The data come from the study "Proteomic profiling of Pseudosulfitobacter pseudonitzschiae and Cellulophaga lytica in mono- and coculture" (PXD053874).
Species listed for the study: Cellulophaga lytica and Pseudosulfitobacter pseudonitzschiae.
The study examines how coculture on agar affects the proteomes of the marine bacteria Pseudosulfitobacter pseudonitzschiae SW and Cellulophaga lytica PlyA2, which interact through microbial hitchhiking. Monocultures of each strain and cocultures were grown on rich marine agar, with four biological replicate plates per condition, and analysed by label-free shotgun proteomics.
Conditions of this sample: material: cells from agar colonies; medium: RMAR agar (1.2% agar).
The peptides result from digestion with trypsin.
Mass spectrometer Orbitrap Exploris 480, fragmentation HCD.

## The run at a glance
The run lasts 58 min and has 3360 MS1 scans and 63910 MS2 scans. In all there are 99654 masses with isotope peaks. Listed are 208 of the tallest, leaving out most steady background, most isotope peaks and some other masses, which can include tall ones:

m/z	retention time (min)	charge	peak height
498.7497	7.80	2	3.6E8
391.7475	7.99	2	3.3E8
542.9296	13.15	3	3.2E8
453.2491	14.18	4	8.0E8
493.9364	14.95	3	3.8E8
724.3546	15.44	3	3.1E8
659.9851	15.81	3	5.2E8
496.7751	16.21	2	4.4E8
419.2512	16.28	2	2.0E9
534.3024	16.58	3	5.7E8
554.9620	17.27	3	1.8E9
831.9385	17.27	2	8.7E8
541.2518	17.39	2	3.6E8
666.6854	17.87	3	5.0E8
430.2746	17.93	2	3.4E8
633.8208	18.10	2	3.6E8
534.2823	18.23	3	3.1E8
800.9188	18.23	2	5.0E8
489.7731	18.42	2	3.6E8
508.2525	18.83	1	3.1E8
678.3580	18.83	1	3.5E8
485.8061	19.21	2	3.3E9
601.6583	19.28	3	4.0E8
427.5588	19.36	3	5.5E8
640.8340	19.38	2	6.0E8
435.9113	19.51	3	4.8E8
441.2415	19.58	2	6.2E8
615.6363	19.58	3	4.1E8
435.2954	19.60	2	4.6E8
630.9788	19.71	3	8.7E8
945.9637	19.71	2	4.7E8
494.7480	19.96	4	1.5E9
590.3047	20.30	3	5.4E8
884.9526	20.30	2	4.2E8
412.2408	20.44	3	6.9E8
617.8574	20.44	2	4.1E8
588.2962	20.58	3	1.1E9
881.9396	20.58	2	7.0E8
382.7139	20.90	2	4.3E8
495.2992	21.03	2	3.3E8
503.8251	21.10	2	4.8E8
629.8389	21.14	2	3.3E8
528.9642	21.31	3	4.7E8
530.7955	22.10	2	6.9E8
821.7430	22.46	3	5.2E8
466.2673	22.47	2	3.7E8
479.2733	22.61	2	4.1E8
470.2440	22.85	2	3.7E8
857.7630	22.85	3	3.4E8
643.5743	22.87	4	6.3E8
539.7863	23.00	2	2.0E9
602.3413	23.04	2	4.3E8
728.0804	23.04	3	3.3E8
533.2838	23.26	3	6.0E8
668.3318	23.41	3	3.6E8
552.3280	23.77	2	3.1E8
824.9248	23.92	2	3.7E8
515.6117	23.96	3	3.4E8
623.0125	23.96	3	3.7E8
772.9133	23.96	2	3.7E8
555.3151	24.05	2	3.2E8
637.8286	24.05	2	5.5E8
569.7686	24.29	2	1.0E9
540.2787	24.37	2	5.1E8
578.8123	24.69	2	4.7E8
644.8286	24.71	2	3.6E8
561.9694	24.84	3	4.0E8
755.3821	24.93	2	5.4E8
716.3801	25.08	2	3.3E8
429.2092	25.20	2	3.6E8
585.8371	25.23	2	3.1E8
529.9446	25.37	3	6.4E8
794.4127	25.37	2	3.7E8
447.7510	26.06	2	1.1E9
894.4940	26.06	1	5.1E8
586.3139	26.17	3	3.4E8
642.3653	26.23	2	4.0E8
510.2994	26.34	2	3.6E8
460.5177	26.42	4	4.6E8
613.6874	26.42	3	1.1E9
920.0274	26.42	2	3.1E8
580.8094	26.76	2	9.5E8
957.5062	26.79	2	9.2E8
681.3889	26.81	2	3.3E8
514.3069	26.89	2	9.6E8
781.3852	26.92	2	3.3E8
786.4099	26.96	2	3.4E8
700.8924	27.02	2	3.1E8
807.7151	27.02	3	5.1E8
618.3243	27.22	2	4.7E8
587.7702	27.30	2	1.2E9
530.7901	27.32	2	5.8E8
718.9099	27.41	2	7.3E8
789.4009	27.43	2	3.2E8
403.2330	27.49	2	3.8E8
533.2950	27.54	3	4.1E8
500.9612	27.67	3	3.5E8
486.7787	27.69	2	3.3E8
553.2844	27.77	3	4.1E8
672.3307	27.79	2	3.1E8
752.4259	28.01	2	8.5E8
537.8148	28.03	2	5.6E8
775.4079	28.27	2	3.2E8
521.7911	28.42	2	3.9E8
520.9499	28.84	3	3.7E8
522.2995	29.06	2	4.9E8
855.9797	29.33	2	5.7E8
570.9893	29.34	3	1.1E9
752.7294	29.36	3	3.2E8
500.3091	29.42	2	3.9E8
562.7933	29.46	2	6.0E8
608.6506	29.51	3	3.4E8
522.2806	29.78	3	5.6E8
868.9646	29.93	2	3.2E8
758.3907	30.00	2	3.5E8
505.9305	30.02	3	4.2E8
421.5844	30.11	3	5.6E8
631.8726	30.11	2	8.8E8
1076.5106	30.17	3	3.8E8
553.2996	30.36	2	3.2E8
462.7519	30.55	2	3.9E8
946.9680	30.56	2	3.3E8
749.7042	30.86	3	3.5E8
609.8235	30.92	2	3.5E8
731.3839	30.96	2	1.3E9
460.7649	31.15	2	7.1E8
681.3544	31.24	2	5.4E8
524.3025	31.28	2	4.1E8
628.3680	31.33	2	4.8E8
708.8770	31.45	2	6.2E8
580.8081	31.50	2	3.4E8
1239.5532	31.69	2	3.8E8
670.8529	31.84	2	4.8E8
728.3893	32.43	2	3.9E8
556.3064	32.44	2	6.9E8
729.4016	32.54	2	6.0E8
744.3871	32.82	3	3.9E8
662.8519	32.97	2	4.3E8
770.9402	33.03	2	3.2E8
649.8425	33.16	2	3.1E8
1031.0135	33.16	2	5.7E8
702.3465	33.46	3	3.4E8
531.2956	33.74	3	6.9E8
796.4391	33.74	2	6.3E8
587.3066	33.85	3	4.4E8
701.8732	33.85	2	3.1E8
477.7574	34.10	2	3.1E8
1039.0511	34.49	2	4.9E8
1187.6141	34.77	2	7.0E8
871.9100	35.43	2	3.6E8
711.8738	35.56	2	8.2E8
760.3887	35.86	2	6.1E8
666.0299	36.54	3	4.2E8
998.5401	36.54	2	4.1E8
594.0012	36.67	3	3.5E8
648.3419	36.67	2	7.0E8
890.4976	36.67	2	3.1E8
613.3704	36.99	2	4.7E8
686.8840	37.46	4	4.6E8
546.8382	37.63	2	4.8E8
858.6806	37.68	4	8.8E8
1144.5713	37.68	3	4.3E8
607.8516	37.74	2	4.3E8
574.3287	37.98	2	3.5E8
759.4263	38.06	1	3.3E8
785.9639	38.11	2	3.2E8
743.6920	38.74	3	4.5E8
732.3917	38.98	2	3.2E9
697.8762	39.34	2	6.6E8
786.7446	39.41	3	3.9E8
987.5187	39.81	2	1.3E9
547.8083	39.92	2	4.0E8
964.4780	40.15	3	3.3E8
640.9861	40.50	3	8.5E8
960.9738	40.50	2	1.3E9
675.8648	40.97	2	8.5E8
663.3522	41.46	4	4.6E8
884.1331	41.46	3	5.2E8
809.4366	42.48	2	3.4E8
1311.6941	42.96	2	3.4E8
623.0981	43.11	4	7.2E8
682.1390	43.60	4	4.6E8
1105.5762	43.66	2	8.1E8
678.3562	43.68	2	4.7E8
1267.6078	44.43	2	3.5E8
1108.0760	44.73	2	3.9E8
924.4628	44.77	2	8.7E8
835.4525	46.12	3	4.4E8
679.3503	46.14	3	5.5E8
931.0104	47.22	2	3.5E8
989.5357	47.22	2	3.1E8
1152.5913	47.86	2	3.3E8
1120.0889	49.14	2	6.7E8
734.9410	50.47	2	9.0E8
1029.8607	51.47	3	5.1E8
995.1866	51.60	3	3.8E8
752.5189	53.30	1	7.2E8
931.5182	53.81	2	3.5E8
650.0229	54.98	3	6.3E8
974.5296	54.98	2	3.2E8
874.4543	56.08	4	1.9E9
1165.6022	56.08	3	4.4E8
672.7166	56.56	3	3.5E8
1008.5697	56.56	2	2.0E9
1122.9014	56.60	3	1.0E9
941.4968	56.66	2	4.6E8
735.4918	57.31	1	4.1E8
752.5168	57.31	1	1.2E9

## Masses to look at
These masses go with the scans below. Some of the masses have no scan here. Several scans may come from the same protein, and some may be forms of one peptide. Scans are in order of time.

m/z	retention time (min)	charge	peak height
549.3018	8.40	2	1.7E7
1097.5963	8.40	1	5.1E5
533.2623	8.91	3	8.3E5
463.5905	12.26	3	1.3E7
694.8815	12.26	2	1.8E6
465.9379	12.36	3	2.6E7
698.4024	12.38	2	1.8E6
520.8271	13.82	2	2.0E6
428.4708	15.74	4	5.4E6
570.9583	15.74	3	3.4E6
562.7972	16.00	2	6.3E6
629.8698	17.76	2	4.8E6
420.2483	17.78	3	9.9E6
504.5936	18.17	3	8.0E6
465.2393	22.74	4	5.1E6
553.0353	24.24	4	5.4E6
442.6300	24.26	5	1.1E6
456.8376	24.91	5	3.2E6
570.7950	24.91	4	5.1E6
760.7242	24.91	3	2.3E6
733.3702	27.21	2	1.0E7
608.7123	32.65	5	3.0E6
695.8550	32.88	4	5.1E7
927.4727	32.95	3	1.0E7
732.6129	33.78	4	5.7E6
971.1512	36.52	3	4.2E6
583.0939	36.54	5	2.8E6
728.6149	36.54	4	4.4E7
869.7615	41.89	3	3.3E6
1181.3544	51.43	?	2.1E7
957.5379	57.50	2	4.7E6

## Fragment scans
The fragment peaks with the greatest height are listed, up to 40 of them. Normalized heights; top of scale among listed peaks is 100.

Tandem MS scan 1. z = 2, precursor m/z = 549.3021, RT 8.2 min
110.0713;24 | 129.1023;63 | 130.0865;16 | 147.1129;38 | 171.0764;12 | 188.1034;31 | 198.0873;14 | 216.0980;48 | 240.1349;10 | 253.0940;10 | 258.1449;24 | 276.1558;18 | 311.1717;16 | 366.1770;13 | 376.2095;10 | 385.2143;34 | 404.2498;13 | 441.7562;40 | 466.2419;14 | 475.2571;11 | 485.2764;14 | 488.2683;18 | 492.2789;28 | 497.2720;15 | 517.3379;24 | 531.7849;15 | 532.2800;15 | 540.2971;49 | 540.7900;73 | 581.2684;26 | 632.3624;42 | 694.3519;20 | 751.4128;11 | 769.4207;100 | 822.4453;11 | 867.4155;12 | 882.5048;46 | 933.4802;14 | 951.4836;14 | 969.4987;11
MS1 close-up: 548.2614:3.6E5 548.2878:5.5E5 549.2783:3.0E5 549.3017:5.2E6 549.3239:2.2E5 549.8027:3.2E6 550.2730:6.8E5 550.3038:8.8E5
Assigned peaks: y1 147.1129; y2 276.1558; y3 404.2498; y4 517.3379; y5 632.3624; y6 769.4207; y6 2+ 385.2143; y7 882.5048; y7 2+ 441.7562; y8 2+ 492.2789; b2 216.0980; b4 466.2419; b5 581.2684; b6 694.3519; b7 822.4453; b8 951.4836; y1-H2O 129.1023; y1-NH3 130.0865; y2-H2O 258.1449; y6-H2O 751.4128; y6-H2O 2+ 376.2095; b2-H2O 198.0873; b3-H2O 311.1717; b8-H2O 933.4802; a2 188.1034; precursor-H2O 2+ 540.2971; precursor-NH3 2+ 540.7900; int. HN(deam) 253.0940; int. LHN(deam) 366.1770; imm(H) 110.0713
Sequence: NTLHN(deam)LKEK
Confidence: almost certain, 99%

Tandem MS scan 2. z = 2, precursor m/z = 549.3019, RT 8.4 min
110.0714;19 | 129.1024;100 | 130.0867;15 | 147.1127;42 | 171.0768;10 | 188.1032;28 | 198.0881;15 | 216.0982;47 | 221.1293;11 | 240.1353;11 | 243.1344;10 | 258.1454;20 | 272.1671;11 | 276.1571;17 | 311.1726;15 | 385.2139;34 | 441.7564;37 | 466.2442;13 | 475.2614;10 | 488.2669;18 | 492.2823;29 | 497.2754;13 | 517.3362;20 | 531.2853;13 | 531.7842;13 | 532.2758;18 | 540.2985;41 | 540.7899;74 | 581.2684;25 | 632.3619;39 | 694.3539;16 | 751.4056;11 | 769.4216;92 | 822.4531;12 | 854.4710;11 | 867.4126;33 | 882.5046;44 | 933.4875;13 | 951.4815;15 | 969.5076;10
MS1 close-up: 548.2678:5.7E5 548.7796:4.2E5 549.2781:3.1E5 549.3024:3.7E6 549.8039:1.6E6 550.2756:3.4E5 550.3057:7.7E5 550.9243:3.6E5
The same precursor as scan 1 and at about the same time. Recurring here: scan 1's y2, y4, y5, y6, y6 2+, y7, y7 2+ and y8 2+.
Assigned peaks: y1 147.1127; y2 276.1571; y4 517.3362; y5 632.3619; y6 769.4216; y6 2+ 385.2139; y7 882.5046; y7 2+ 441.7564; y8 2+ 492.2823; b2 216.0982; b4 466.2442; b5 581.2684; b6 694.3539; b7 822.4531; b8 951.4815; y1-H2O 129.1024; y1-NH3 130.0867; y2-H2O 258.1454; y6-H2O 751.4056; b2-H2O 198.0881; b3-H2O 311.1726; b8-H2O 933.4875; a2 188.1032; precursor-H2O 2+ 540.2985; precursor-NH3 2+ 540.7899; imm(H) 110.0714
Sequence: NTLHN(deam)LKEK
Confidence: almost certain, 99%

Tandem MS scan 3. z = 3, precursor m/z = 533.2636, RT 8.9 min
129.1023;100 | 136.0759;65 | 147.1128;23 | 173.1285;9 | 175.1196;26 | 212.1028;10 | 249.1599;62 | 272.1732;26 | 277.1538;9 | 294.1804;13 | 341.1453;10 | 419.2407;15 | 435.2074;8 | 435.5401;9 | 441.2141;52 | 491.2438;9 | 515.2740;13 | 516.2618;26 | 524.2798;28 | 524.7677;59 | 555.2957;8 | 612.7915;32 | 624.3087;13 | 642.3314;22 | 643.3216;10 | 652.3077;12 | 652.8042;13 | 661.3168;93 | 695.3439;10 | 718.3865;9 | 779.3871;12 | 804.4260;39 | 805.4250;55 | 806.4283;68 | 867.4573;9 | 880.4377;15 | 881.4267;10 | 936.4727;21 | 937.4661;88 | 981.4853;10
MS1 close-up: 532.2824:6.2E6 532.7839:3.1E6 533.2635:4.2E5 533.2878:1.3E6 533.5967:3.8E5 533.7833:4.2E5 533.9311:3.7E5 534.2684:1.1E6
Assigned peaks: y1 175.1196; y5 555.2957; y6 642.3314; y7 779.3871; y8 880.4377; y9 981.4853; y9 2+ 491.2438; y11 2+ 612.7915; y12 2+ 661.3168; y12 3+ 441.2141; b2 277.1538; y12-H2O 2+ 652.3077; y12-NH3 2+ 652.8042; a2 249.1599; int. PNE 341.1453; imm(Y) 136.0759
Sequence: YLPNETTHSGSHVR
Confidence: almost certain, 99%

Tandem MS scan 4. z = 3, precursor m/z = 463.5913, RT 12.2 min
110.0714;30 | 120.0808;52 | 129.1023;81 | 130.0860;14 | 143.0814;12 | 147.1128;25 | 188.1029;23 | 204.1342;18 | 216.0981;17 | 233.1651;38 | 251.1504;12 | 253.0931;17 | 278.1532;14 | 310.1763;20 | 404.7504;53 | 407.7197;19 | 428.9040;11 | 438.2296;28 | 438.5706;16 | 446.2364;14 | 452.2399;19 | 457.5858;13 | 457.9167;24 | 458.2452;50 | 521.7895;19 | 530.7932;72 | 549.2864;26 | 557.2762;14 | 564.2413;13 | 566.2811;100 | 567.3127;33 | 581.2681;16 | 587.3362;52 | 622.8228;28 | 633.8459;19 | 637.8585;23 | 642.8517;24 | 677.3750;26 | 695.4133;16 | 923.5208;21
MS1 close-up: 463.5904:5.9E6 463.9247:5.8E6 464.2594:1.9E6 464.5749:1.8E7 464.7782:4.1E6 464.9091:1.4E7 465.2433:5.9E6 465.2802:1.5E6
Compared with scan 1, the neutral mass is about 291.16 Da heavier. Shared peaks include scan 1's b2, b5 and y1. Shifted by that mass, divided by the ion's charge: that scan's y2 to 567.3127 (y4 here), y3 to 695.4133 (y5 here), y5 to 923.5208 (y7 here), y6 2+ to 530.7932 (y8 2+ here), y7 2+ to 587.3362 (y9 2+ here).
Assigned peaks: y1 147.1128; y2 310.1763; y4 567.3127; y5 695.4133; y6 2+ 404.7504; y7 923.5208; y8 2+ 530.7932; y9 2+ 587.3362; y10 2+ 637.8585; b2 216.0981; b5 581.2681; y1-H2O 129.1023; y1-NH3 130.0860; y8-H2O 2+ 521.7895; b5-NH3 564.2413; a2 188.1029; precursor-H2O 3+ 457.5858; precursor-NH3 3+ 457.9167; int. LH 251.1504; int. HN(deam) 253.0931; imm(H) 110.0714
Sequence: NTLHN(deam)LKEKYK
Confidence: almost certain, 99%

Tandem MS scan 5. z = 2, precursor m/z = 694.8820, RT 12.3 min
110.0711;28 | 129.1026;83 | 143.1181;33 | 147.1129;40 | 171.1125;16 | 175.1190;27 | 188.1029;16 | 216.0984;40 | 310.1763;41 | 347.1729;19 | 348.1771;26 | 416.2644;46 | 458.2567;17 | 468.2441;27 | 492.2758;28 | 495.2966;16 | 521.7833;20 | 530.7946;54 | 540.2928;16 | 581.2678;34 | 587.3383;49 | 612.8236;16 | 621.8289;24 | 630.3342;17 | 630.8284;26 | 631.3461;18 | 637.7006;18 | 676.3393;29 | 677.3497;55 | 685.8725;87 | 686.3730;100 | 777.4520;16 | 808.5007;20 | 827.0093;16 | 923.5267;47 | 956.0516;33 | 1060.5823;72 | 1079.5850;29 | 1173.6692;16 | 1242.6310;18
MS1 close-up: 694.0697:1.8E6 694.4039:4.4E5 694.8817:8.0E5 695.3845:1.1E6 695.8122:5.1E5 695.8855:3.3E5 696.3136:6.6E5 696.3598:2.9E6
Same neutral mass as scan 4, at another charge and at about the same time. Recurring here: scan 4's b2, b5, y1, y2, y7, y8 2+ and y9 2+.
Assigned peaks: y1 147.1129; y2 310.1763; y6 808.5007; y7 923.5267; y8 1060.5823; y8 2+ 530.7946; y9 1173.6692; y9 2+ 587.3383; b2 216.0984; b5 581.2678; b9 1079.5850; b9 2+ 540.2928; b10 2+ 621.8289; y1-H2O 129.1026; y8-H2O 2+ 521.7833; b6-H2O 676.3393; b10-H2O 2+ 612.8236; a2 188.1029; precursor-H2O 2+ 685.8725; precursor-NH3 2+ 686.3730; imm(H) 110.0711
Sequence: NTLHN(deam)LKEKYK
Confidence: almost certain, 99%

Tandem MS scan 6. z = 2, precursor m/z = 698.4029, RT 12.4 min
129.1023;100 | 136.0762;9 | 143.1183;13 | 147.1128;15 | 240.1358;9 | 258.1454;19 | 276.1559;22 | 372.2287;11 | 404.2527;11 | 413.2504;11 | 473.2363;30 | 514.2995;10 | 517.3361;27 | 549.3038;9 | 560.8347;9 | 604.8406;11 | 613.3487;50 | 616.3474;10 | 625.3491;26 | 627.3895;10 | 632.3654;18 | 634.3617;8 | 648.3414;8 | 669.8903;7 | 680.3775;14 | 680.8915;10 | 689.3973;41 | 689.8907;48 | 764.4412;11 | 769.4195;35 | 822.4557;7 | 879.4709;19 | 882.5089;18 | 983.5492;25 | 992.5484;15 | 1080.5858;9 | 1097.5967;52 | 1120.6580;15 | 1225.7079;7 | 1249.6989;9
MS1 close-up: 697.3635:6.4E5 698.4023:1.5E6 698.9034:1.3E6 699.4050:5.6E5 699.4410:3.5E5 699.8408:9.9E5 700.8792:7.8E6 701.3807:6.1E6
Against scan 1, this peptide measures about 298.20 Da heavier. Recurring here: scan 1's y1, y2, y3, y4, y5, y6 and y7. Shifted by that mass: that scan's b2 to 514.2995 (b5 here), b4 to 764.4412 (b7 here), b5 to 879.4709 (b8 here), b6 to 992.5484 (b9 here), b7 to 1120.6580 (b10 here).
Assigned peaks: y1 147.1128; y2 276.1559; y3 404.2527; y4 517.3361; y5 632.3654; y6 769.4195; y7 882.5089; y8 983.5492; y9 1097.5967; y9 2+ 549.3038; y10 1225.7079; y10 2+ 613.3487; y11 2+ 669.8903; b4 413.2504; b5 514.2995; b6 627.3895; b7 764.4412; b8 879.4709; b9 992.5484; b10 1120.6580; b10 2+ 560.8347; b11 1249.6989; b11 2+ 625.3491; y1-H2O 129.1023; y2-H2O 258.1454; y9-NH3 1080.5858; y10-NH3 2+ 604.8406; b11-H2O 2+ 616.3474; a2 143.1183; precursor-H2O 2+ 689.3973; precursor-NH3 2+ 689.8907
Sequence: GLKNTLHN(deam)LKEK
Confidence: almost certain, 99%

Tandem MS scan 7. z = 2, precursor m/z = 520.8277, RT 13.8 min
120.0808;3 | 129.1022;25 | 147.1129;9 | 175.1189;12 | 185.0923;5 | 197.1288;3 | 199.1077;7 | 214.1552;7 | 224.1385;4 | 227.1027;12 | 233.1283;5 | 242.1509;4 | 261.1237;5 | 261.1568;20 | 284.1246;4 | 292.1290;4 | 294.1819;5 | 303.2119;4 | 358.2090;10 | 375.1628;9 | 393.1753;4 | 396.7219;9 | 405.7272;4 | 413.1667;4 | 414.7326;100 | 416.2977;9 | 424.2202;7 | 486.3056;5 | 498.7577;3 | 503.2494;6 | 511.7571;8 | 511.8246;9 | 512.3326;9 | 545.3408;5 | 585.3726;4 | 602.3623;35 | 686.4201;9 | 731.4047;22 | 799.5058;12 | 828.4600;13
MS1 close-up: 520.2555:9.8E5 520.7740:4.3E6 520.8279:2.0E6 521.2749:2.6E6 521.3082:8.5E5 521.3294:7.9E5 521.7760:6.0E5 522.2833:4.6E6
Assigned peaks: y1 147.1129; y2 261.1568; y3 358.2090; y4 486.3056; y5 585.3726; y6 686.4201; y7 799.5058; b2 242.1509; y1-H2O 129.1022; b2-H2O 224.1385; a2 214.1552; precursor-H2O 2+ 511.8246
Sequence: QLLTVKPNK
Confidence: almost certain, 99%

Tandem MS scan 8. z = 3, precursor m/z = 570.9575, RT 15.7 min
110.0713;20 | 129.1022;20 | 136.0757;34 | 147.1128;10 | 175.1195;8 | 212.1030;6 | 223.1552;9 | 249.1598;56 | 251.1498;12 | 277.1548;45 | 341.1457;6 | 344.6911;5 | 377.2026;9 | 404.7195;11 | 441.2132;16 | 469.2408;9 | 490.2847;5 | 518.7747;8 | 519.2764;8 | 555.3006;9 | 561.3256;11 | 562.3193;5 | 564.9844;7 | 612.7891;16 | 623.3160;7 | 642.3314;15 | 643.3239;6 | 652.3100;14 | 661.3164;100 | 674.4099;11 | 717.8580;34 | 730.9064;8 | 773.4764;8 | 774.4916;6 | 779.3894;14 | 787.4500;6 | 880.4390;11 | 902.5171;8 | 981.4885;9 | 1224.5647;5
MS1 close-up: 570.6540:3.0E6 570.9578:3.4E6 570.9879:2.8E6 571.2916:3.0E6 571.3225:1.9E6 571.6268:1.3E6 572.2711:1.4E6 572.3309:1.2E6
Compared with scan 3, the neutral mass is about 113.08 Da heavier. Shared peaks include that scan's y5, y6, y7, y8, y9, y11 2+, y12 2+ and y12 3+.
Assigned peaks: y1 175.1195; y5 555.3006; y6 642.3314; y7 779.3894; y8 880.4390; y9 981.4885; y11 1224.5647; y11 2+ 612.7891; y12 2+ 661.3164; y12 3+ 441.2132; y13 2+ 717.8580; b2 277.1548; y12-H2O 2+ 652.3100; a2 249.1598; int. PN 212.1030; int. PNE 341.1457; imm(H) 110.0713; imm(Y) 136.0757
Sequence: LYLPNETTHSGSHVR
Confidence: almost certain, 99%

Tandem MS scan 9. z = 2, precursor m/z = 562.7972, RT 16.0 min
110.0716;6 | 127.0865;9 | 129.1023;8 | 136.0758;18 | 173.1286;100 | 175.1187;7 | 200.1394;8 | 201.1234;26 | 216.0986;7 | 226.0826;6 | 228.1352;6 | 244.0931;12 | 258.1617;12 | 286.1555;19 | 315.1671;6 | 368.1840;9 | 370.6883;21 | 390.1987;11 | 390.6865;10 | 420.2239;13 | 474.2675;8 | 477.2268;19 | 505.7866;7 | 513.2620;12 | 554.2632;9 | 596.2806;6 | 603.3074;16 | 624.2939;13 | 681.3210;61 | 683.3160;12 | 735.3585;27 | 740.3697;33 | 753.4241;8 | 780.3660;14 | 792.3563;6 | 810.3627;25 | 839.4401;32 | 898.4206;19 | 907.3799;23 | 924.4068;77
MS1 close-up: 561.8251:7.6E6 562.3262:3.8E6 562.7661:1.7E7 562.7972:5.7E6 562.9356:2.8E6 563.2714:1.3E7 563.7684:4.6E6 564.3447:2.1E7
Assigned peaks: y1 175.1187; y4 474.2675; y5 603.3074; y6 740.3697; y6 2+ 370.6883; y7 839.4401; y7 2+ 420.2239; y8 2+ 513.2620; b2 286.1555; a2 258.1617; imm(H) 110.0716
Sequence: VWVHEAVER
Confidence: almost certain, 99%
Likely co-fragmented peptide: SLNEGFSGGEK (2+, m/z 562.77): b2 201.1234; b3 315.1671; y4 390.1987; y7 681.3210; b8 792.3563; y8 810.3627; y9 924.4068

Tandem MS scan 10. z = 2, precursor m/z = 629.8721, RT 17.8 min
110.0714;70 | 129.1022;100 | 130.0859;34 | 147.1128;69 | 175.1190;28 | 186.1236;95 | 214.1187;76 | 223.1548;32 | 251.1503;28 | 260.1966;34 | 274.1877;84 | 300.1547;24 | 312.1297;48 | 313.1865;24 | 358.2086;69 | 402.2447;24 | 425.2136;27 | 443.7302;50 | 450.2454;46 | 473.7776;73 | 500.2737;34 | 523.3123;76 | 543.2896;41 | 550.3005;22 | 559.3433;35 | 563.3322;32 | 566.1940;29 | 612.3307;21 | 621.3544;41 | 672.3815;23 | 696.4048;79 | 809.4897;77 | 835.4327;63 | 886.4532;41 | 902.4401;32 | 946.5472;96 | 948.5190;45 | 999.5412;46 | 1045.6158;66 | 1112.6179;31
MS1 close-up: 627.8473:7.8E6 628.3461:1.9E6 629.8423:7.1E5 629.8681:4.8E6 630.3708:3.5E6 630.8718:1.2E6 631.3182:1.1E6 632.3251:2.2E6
Assigned peaks: y1 147.1128; y2 260.1966; y5 559.3433; y6 696.4048; y7 809.4897; y8 946.5472; y8 2+ 473.7776; y9 1045.6158; y9 2+ 523.3123; b2 214.1187; b3 313.1865; b4 450.2454; b5 563.3322; b8 886.4532; b8 2+ 443.7302; b9 999.5412; b9 2+ 500.2737; b10 1112.6179; y1-H2O 129.1022; y1-NH3 130.0859; a2 186.1236; precursor-NH3 2+ 621.3544; int. HL-CO 223.1548; int. HL 251.1503; int. GEL 300.1547; imm(H) 110.0714
Sequence: NVVHLHGELLK
Confidence: highly likely, 90%

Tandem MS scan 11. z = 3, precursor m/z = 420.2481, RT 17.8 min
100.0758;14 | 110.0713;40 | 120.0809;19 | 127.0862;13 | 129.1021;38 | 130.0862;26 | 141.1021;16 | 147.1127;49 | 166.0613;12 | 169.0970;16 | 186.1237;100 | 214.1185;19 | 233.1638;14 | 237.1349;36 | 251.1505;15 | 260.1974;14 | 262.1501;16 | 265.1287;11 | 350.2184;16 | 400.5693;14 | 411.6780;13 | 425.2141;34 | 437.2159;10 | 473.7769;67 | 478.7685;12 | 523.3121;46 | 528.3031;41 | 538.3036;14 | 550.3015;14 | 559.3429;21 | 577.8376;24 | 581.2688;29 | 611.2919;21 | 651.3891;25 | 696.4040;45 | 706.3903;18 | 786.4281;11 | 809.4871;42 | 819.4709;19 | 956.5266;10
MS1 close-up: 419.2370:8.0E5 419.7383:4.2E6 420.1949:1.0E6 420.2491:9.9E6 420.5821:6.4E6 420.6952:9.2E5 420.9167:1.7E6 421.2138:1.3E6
The same neutral mass as scan 10, in a different charge state and at about the same time. Shared peaks include scan 10's b2, y1, y2, y5, y6, y7, y8 2+ and y9 2+.
Assigned peaks: y1 147.1127; y2 260.1974; y5 559.3429; y6 696.4040; y7 809.4871; y8 2+ 473.7769; y9 2+ 523.3121; b2 214.1185; y1-H2O 129.1021; y1-NH3 130.0862; a2 186.1237; int. VH 237.1349; int. HL 251.1505; int. VHL 350.2184; int. LHGE 437.2159; imm(H) 110.0713
Sequence: NVVHLHGELLK
Confidence: almost certain, 99%

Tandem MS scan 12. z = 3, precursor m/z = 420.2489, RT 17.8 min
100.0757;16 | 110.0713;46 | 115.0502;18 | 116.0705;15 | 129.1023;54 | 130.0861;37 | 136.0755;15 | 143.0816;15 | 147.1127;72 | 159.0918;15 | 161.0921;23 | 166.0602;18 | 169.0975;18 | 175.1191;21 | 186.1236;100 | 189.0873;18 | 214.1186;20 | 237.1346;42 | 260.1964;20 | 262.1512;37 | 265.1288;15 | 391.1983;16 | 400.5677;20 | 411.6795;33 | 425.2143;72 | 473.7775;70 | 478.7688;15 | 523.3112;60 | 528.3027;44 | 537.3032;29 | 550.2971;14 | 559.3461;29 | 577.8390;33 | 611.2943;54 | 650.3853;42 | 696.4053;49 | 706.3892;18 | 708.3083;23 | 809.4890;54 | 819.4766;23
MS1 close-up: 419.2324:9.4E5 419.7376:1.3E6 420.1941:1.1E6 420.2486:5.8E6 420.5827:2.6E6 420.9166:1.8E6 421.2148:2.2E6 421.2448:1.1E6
The same precursor as scan 11 and at about the same time. Recurring here: scan 11's b2, y1, y2, y5, y6, y7, y8 2+ and y9 2+.
Assigned peaks: y1 147.1127; y2 260.1964; y5 559.3461; y6 696.4053; y7 809.4890; y8 2+ 473.7775; y9 2+ 523.3112; b2 214.1186; y1-H2O 129.1023; y1-NH3 130.0861; a2 186.1236; int. VH 237.1346; imm(H) 110.0713
Sequence: NVVHLHGELLK
Confidence: almost certain, 99%

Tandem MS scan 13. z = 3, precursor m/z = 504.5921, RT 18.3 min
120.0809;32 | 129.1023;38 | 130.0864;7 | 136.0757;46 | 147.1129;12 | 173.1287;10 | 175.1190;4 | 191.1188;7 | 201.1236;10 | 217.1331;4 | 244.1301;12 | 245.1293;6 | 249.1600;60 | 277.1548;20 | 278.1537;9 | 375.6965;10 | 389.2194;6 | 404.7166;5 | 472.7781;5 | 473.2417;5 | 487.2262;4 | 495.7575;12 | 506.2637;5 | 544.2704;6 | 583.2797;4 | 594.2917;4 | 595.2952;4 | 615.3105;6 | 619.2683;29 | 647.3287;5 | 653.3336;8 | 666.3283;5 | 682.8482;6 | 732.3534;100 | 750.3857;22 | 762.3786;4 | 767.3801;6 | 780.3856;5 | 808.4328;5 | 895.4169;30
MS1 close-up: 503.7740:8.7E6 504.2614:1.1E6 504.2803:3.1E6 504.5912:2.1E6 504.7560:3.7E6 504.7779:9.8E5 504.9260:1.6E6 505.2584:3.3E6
Assigned peaks: y1 175.1190; y5 615.3105; y11 2+ 583.2797; imm(F) 120.0809
Sequence: KAFDAAGVHPDDLR
Confidence: about even, 60%

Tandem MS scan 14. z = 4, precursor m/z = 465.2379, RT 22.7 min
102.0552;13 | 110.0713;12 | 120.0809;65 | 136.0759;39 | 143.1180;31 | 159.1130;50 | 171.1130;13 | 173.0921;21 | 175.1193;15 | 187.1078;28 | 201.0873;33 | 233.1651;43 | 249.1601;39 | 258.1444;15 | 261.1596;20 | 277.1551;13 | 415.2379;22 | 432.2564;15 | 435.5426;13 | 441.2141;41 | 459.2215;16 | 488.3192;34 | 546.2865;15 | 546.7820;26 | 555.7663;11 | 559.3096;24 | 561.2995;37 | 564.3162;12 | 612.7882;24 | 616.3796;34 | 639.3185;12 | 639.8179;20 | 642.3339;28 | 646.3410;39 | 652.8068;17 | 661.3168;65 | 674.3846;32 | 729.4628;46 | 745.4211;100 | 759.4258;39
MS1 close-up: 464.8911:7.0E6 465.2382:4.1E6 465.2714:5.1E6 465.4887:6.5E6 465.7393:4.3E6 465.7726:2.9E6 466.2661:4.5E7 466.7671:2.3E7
Against scan 8, this peptide measures about 147.07 Da heavier. The peaks in common include that scan's y1, y6, y11 2+, y12 2+ and y12 3+.
Assigned peaks: y1 175.1193; y6 642.3339; y10 2+ 555.7663; y11 2+ 612.7882; y12 2+ 661.3168; y12 3+ 441.2141; b2 261.1596; y12-NH3 2+ 652.8068; a2 233.1651; imm(E) 102.0552; imm(H) 110.0713; imm(F) 120.0809; imm(Y) 136.0759
Sequence: FLYLPNETTHSGSHVR
Confidence: highly likely, 90%

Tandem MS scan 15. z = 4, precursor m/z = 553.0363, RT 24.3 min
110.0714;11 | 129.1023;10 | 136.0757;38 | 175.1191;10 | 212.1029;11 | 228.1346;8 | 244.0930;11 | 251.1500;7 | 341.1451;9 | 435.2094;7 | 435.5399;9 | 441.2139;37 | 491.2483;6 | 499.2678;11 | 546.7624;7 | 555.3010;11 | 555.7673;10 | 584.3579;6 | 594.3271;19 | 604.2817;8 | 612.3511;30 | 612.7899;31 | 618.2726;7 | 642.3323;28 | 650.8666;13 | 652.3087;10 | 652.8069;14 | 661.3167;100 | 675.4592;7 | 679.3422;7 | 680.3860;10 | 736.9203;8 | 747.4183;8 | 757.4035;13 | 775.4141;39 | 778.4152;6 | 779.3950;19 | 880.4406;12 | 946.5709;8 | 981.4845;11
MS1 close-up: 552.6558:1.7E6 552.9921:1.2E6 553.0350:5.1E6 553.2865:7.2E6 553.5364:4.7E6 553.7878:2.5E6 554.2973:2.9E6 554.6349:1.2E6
Against scan 14, this peptide measures about 351.19 Da heavier. The peaks in common include that scan's y1, y6, y10 2+, y11 2+, y12 2+ and y12 3+. Moved by the same mass: scan 14's b2 to 612.3511 (b5 here).
Assigned peaks: y1 175.1191; y5 555.3010; y6 642.3323; y7 779.3950; y8 880.4406; y9 981.4845; y9 2+ 491.2483; y10 2+ 555.7673; y11 2+ 612.7899; y12 2+ 661.3167; y12 3+ 441.2139; b2 251.1500; b4 499.2678; b5 612.3511; b6 775.4141; y10-H2O 2+ 546.7624; y11-NH3 2+ 604.2817; y12-H2O 2+ 652.3087; y12-NH3 2+ 652.8069; b6-H2O 757.4035; a5 584.3579; a6 747.4183; int. PN 212.1029; int. NE 244.0930; int. PNE 341.1451; imm(H) 110.0714; imm(Y) 136.0757
Sequence: IHTFLYLPNETTHSGSHVR
Confidence: almost certain, 99%

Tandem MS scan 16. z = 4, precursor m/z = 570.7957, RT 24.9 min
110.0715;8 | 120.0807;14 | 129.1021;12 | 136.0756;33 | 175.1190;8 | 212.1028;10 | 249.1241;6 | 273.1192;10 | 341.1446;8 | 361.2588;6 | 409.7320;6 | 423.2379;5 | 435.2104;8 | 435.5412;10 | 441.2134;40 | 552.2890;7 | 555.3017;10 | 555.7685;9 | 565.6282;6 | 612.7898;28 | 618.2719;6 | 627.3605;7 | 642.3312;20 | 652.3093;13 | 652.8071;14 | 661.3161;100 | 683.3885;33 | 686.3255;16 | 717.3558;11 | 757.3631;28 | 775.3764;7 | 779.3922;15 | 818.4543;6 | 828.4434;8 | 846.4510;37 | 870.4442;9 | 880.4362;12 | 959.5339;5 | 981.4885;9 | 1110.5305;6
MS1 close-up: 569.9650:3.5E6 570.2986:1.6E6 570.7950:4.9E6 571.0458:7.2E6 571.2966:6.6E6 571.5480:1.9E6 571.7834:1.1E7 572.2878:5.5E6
Relative to scan 15, this peptide measures about 71.04 Da heavier. The peaks in common include that scan's y6, y7, y8, y9, y10 2+, y11 2+, y12 2+ and y12 3+. Shifted by that mass: that scan's b5 to 683.3885 (b6 here), b6 to 846.4510 (b7 here).
Assigned peaks: y1 175.1190; y5 555.3017; y6 642.3312; y7 779.3922; y8 880.4362; y9 981.4885; y10 1110.5305; y10 2+ 555.7685; y11 2+ 612.7898; y12 2+ 661.3161; y12 3+ 441.2134; b4 423.2379; b6 683.3885; b7 846.4510; b8 959.5339; y12-H2O 2+ 652.3093; y12-NH3 2+ 652.8071; b5-H2O 552.2890; b7-H2O 828.4434; a7 818.4543; int. PN 212.1028; int. TF 249.1241; int. PNE 341.1446; imm(H) 110.0715; imm(F) 120.0807; imm(Y) 136.0756
Sequence: AIHTFLYLPNETTHSGSHVR
Confidence: almost certain, 99%

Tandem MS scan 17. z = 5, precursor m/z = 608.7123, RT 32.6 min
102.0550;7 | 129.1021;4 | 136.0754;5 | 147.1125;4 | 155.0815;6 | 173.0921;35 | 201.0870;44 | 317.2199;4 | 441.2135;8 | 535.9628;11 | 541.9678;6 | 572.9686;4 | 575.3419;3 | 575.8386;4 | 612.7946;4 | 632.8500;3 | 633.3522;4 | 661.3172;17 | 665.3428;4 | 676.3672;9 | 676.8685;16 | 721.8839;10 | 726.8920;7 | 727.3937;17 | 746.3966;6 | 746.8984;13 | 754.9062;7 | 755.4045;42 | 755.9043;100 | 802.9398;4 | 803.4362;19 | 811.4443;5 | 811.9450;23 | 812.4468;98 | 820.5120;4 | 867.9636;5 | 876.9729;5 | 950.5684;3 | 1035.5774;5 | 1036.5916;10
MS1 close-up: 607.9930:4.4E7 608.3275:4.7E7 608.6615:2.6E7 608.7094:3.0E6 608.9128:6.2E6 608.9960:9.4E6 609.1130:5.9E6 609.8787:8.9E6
Relative to scan 16, this peptide measures about 759.37 Da heavier. The peaks in common include scan 16's y11 2+, y12 2+ and y12 3+.
Assigned peaks: y11 2+ 612.7946; y12 2+ 661.3172; y12 3+ 441.2135; b12 2+ 665.3428; b13 2+ 721.8839; imm(E) 102.0550; imm(Y) 136.0754
Sequence: KMAPAFNAIHTFLYLPNETTHSGSHVR
Confidence: about even, 60%

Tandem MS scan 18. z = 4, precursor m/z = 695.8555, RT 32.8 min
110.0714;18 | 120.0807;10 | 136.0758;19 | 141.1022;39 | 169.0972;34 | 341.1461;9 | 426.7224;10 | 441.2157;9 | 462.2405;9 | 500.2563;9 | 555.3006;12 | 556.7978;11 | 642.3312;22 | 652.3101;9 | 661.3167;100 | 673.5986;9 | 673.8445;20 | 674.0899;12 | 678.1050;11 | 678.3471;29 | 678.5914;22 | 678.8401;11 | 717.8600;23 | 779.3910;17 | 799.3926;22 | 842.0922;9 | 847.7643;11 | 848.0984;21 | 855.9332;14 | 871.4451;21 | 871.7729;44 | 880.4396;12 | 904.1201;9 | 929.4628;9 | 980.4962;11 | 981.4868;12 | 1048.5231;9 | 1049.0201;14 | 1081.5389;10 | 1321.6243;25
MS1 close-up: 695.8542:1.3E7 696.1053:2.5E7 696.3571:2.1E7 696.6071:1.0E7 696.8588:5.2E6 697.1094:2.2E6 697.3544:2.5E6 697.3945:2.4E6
Compared with scan 16, this peptide measures about 500.24 Da heavier. Recurring here: scan 16's y5, y6, y7, y8, y9, y12 2+ and y12 3+.
Assigned peaks: y5 555.3006; y6 642.3312; y7 779.3910; y8 880.4396; y9 981.4868; y12 1321.6243; y12 2+ 661.3167; y12 3+ 441.2157; y13 2+ 717.8600; y14 2+ 799.3926; y15 2+ 855.9332; y16 2+ 929.4628; y18 2+ 1048.5231; y22 3+ 847.7643; y23 3+ 871.4451; b2 169.0972; b9 2+ 462.2405; b12 2+ 673.8445; y12-H2O 2+ 652.3101; a2 141.1022; int. PNE 341.1461; imm(H) 110.0714; imm(F) 120.0807; imm(Y) 136.0758; y22 3+ iso1 848.0984; y23 3+ iso1 871.7729; y18 2+ iso1 1049.0201
Sequence: APAFNAIHTFLYLPNETTHSGSHVR
Confidence: almost certain, 99%

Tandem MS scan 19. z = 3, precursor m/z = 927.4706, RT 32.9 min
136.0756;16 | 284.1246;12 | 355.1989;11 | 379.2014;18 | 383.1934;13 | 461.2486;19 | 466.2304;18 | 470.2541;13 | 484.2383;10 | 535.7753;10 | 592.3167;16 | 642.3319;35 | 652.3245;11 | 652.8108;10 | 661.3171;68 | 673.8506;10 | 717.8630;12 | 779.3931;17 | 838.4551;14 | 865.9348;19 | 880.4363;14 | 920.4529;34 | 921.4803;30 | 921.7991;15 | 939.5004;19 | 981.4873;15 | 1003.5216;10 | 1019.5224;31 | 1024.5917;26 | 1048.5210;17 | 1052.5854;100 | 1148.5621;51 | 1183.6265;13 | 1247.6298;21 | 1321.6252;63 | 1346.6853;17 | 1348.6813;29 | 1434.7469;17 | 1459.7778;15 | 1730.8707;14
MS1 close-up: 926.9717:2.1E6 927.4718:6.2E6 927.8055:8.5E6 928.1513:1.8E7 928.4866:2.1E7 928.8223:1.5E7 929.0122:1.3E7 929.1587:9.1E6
The same neutral mass as scan 18, at another charge and at about the same time. Recurring here: scan 18's y6, y7, y8, y9, y12, y12 2+, y13 2+ and y18 2+.
Assigned peaks: y6 642.3319; y7 779.3931; y8 880.4363; y9 981.4873; y12 1321.6252; y12 2+ 661.3171; y13 2+ 717.8630; y18 2+ 1048.5210; b10 2+ 535.7753; b11 1183.6265; b11 2+ 592.3167; b12 1346.6853; b12 2+ 673.8506; b13 1459.7778; y16-H2O 2+ 920.4529; precursor-NH3 3+ 921.7991; imm(Y) 136.0756
Sequence: APAFNAIHTFLYLPNETTHSGSHVR
Confidence: highly likely, 90%

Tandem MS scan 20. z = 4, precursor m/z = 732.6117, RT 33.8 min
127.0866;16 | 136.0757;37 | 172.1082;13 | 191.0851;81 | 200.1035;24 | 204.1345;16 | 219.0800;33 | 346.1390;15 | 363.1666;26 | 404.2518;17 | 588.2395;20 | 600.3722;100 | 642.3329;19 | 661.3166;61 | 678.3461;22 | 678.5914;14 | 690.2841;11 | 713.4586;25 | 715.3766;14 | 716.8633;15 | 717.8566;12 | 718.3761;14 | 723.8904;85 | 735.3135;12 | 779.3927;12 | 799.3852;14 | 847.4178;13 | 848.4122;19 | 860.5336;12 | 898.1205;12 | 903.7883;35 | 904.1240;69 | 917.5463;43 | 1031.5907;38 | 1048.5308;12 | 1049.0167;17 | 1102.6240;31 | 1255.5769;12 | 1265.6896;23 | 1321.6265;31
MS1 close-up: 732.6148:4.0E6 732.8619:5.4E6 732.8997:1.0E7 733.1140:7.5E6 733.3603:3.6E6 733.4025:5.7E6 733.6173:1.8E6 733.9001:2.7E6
Against scan 18, the neutral mass is about 147.02 Da heavier. Shared peaks include scan 18's y6, y7, y12, y12 2+, y13 2+ and y14 2+.
Assigned peaks: y6 642.3329; y7 779.3927; y12 1321.6265; y12 2+ 661.3166; y13 2+ 717.8566; y14 2+ 799.3852; y24 3+ 903.7883; b2 219.0800; y15-NH3 2+ 847.4178; a2 191.0851; imm(Y) 136.0757; y24 3+ iso1 904.1240
Sequence: M(ox)APAFNAIHTFLYLPNETTHSGSHVR
Confidence: highly likely, 90%

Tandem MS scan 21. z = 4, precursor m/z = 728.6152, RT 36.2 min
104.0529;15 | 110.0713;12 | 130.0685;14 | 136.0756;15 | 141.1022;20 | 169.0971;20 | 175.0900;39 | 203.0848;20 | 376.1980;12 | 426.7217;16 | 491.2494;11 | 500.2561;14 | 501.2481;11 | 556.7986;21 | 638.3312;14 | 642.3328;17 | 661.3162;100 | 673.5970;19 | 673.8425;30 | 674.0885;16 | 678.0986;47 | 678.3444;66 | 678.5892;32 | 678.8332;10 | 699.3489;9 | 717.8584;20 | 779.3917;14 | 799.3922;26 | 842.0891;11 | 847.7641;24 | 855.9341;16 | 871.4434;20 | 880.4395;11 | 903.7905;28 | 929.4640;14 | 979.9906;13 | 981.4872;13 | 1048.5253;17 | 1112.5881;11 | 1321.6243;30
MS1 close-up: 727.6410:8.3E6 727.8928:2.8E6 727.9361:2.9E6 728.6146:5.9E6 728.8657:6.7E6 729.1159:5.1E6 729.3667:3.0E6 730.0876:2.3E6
Against scan 20, the neutral mass is about 15.99 Da lighter. The peaks in common include scan 20's y6, y7, y12, y12 2+, y13 2+, y14 2+ and y24 3+.
Assigned peaks: y6 642.3328; y7 779.3917; y8 880.4395; y9 981.4872; y9 2+ 491.2494; y12 1321.6243; y12 2+ 661.3162; y13 2+ 717.8584; y14 2+ 799.3922; y15 2+ 855.9341; y16 2+ 929.4640; y17 2+ 979.9906; y18 2+ 1048.5253; y18 3+ 699.3489; y22 3+ 847.7641; y23 3+ 871.4434; y24 3+ 903.7905; y24 4+ 678.0986; b2 203.0848; a2 175.0900; int. AP-CO 141.1022; int. AP 169.0971; int. PAFNA 501.2481; imm(M) 104.0529; imm(H) 110.0713; imm(Y) 136.0756; y24 4+ iso1 678.3444; y24 4+ iso2 678.5892
Sequence: MAPAFNAIHTFLYLPNETTHSGSHVR
Confidence: almost certain, 99%

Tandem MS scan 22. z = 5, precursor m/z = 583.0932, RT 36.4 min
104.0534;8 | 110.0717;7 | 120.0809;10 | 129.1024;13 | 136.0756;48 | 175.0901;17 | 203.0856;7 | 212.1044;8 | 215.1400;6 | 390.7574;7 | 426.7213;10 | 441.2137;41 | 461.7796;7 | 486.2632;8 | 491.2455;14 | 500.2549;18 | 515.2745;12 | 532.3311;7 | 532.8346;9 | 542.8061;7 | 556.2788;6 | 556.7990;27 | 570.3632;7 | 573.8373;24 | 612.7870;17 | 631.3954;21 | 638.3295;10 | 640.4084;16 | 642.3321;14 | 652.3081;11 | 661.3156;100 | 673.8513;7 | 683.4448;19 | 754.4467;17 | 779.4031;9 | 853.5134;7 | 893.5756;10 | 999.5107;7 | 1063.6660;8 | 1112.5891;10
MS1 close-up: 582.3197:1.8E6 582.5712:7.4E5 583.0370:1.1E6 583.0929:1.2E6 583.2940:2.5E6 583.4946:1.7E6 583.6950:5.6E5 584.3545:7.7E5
The same neutral mass as scan 21, in a different charge state and at about the same time. Shared peaks include that scan's b2, y6, y7, y9 2+ and y12 2+.
Assigned peaks: y6 642.3321; y7 779.4031; y9 2+ 491.2455; y11 2+ 612.7870; y12 2+ 661.3156; y12 3+ 441.2137; b2 203.0856; y12-H2O 2+ 652.3081; a2 175.0901; int. PN 212.1044; imm(M) 104.0534; imm(H) 110.0717; imm(F) 120.0809; imm(Y) 136.0756
Sequence: MAPAFNAIHTFLYLPNETTHSGSHVR
Confidence: about even, 60%

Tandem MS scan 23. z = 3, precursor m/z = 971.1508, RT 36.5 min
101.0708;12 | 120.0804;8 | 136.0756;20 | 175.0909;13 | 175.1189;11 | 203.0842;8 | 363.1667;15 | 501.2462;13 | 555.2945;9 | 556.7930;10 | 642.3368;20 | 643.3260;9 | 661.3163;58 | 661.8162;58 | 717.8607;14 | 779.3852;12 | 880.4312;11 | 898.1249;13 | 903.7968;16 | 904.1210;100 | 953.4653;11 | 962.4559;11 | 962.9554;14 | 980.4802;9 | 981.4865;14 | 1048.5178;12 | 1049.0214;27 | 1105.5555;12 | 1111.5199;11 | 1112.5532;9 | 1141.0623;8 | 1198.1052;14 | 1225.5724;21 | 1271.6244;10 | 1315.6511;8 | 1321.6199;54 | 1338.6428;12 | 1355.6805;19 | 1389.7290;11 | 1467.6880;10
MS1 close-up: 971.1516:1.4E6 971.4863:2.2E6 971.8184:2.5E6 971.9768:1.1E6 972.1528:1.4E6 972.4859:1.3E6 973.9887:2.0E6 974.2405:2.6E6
Same neutral mass as scan 21, at another charge and at about the same time. Recurring here: that scan's y6, y7, y8, y9, y12, y12 2+, y13 2+ and y18 2+.
Assigned peaks: y1 175.1189; y5 555.2945; y6 642.3368; y7 779.3852; y8 880.4312; y9 981.4865; y12 1321.6199; y12 2+ 661.3163; y13 2+ 717.8607; y18 2+ 1048.5178; b2 203.0842; b9 953.4653; a2 175.0909; int. PAFNA 501.2462; imm(F) 120.0804; imm(Y) 136.0756; y12 2+ iso1 661.8162; y18 2+ iso1 1049.0214
Sequence: MAPAFNAIHTFLYLPNETTHSGSHVR
Confidence: highly likely, 90%

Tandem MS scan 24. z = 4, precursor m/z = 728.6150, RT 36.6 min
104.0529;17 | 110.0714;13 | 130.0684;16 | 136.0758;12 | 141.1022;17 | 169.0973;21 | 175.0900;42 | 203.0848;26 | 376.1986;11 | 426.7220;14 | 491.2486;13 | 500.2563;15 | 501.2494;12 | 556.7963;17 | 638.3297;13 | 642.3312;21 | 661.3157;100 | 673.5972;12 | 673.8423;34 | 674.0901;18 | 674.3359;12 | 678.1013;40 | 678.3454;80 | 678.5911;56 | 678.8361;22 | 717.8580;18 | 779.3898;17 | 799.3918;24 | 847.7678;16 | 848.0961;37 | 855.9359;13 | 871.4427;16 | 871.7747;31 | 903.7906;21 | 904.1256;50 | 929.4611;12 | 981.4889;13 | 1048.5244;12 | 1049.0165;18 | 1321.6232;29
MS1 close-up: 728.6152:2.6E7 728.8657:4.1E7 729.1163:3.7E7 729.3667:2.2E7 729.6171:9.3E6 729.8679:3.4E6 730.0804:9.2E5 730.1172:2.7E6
The same neutral mass as scan 23, in a different charge state and at about the same time. Shared peaks include scan 23's b2, y6, y7, y9, y12, y12 2+, y13 2+ and y18 2+.
Assigned peaks: y6 642.3312; y7 779.3898; y9 981.4889; y9 2+ 491.2486; y12 1321.6232; y12 2+ 661.3157; y13 2+ 717.8580; y14 2+ 799.3918; y15 2+ 855.9359; y16 2+ 929.4611; y18 2+ 1048.5244; y22 3+ 847.7678; y23 3+ 871.4427; y24 3+ 903.7906; b2 203.0848; a2 175.0900; int. AP-CO 141.1022; int. AP 169.0973; int. PAFNA 501.2494; imm(M) 104.0529; imm(H) 110.0714; imm(Y) 136.0758; y22 3+ iso1 848.0961; y23 3+ iso1 871.7747; y24 3+ iso1 904.1256
Sequence: MAPAFNAIHTFLYLPNETTHSGSHVR
Confidence: highly likely, 90%

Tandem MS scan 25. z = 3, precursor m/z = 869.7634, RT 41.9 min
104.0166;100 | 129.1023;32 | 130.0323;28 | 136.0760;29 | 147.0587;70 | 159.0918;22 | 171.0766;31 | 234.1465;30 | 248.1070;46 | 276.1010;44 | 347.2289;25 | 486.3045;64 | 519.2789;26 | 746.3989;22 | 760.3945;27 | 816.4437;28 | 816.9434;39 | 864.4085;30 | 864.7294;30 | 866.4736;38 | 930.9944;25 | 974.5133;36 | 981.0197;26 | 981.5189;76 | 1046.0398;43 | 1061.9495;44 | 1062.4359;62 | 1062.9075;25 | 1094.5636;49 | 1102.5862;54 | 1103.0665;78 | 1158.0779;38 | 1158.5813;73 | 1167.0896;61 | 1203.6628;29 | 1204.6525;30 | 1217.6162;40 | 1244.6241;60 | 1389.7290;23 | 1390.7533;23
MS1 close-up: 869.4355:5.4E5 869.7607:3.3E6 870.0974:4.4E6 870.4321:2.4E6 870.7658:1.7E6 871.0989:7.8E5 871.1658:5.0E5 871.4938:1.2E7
Assigned peaks: y2 234.1465; y3 347.2289; y5 519.2789; y7 746.3989; y9 974.5133; y11 1203.6628; y12 1389.7290; y14 2+ 816.4437; y17 2+ 981.0197; b2 276.1010; y1-H2O 129.1023; y20-NH3 2+ 1158.0779; a1 147.0587; a2 248.1070; imm(W) 159.0918; y14 2+ iso1 816.9434; y20-NH3 2+ iso1 1158.5813
Sequence: C[+71.0371]TQNETEVLEWTKDLNLGDLSK
Confidence: highly likely, 90%

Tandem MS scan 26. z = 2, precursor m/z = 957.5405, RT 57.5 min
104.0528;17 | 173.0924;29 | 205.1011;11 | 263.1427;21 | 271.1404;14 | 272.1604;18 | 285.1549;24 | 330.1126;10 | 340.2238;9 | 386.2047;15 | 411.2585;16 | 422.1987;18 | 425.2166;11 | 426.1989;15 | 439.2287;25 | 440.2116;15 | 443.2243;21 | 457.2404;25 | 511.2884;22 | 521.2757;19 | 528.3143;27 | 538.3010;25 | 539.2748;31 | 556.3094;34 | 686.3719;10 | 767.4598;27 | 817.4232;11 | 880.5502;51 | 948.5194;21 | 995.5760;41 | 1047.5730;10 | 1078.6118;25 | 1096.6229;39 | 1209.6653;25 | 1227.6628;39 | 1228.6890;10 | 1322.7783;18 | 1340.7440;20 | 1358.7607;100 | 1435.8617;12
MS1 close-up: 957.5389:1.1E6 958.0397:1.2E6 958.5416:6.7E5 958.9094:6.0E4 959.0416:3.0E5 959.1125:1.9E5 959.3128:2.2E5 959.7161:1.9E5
Assigned peaks: y2 263.1427; y8 948.5194; y9 1047.5730; y12 1358.7607; b2 173.0924; b3 272.1604; b4 386.2047; b5 443.2243; b6 556.3094; b13 1322.7783; b14 1435.8617; y12-H2O 1340.7440; b5-H2O 425.2166; b5-NH3 426.1989; b6-H2O 538.3010; b6-NH3 539.2748; a6 528.3143; int. VNG 271.1404; int. AVN 285.1549; int. PTLV 411.2585; imm(M) 104.0528
Sequence: TAVNGLPTLVKDLIDTML
Confidence: almost certain, 99%

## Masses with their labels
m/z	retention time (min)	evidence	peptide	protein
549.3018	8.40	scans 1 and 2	NTLHN(deam)LKEK	nqrB
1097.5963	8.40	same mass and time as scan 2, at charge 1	NTLHN(deam)LKEK	nqrB
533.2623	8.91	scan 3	YLPNETTHSGSHVR	nqrB
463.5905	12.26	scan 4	NTLHN(deam)LKEKYK	nqrB
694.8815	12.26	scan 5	NTLHN(deam)LKEKYK	nqrB
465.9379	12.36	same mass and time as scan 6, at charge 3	GLKNTLHN(deam)LKEK	nqrB
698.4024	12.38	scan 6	GLKNTLHN(deam)LKEK	nqrB
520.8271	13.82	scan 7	QLLTVKPNK	cobB
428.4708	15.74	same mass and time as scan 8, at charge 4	LYLPNETTHSGSHVR	nqrB
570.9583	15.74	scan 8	LYLPNETTHSGSHVR	nqrB
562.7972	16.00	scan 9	VWVHEAVER	nqrB
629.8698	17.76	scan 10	NVVHLHGELLK	cobB
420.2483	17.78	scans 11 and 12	NVVHLHGELLK	cobB
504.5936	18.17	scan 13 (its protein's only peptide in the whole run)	KAFDAAGVHPDDLR (uncertain)	paaF, if the peptide is right (rests on one peptide)
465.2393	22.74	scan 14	FLYLPNETTHSGSHVR	nqrB
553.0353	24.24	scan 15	IHTFLYLPNETTHSGSHVR	nqrB
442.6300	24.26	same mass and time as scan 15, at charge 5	IHTFLYLPNETTHSGSHVR	nqrB
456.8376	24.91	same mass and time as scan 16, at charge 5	AIHTFLYLPNETTHSGSHVR	nqrB
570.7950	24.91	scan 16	AIHTFLYLPNETTHSGSHVR	nqrB
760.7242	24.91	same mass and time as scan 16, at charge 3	AIHTFLYLPNETTHSGSHVR	nqrB
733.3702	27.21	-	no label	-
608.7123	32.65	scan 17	KMAPAFNAIHTFLYLPNETTHSGSHVR (uncertain)	nqrB, if the peptide is right
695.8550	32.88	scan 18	APAFNAIHTFLYLPNETTHSGSHVR	nqrB
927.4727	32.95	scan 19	APAFNAIHTFLYLPNETTHSGSHVR	nqrB
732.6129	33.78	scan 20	M(ox)APAFNAIHTFLYLPNETTHSGSHVR	nqrB
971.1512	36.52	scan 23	MAPAFNAIHTFLYLPNETTHSGSHVR	nqrB
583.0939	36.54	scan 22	MAPAFNAIHTFLYLPNETTHSGSHVR (uncertain)	nqrB, if the peptide is right
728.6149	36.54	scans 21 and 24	MAPAFNAIHTFLYLPNETTHSGSHVR	nqrB
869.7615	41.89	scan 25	C[+71.0371]TQNETEVLEWTKDLNLGDLSK	cobB
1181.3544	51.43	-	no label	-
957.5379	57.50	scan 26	TAVNGLPTLVKDLIDTML	cobB

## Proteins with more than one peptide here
- Scans 1, 2, 3, 4, 5, 6, 8, 9, 14, 15, 16, 18, 19, 20, 21, 23 and 24: 11 peptides of Na(+)-translocating NADH-quinone reductase subunit B (nqrB, F0RB64). These scans cover residues 2-15, 19-44 and 201-209 of its 400 residues. Scans 17 and 22 may belong here too.
- Scans 7, 10, 11, 12, 25 and 26: 4 peptides of NAD-dependent protein deacylase (cobB, F0RG17). These scans cover residues 59-67, 99-109, 112-133 and 213-230 of its 230 residues.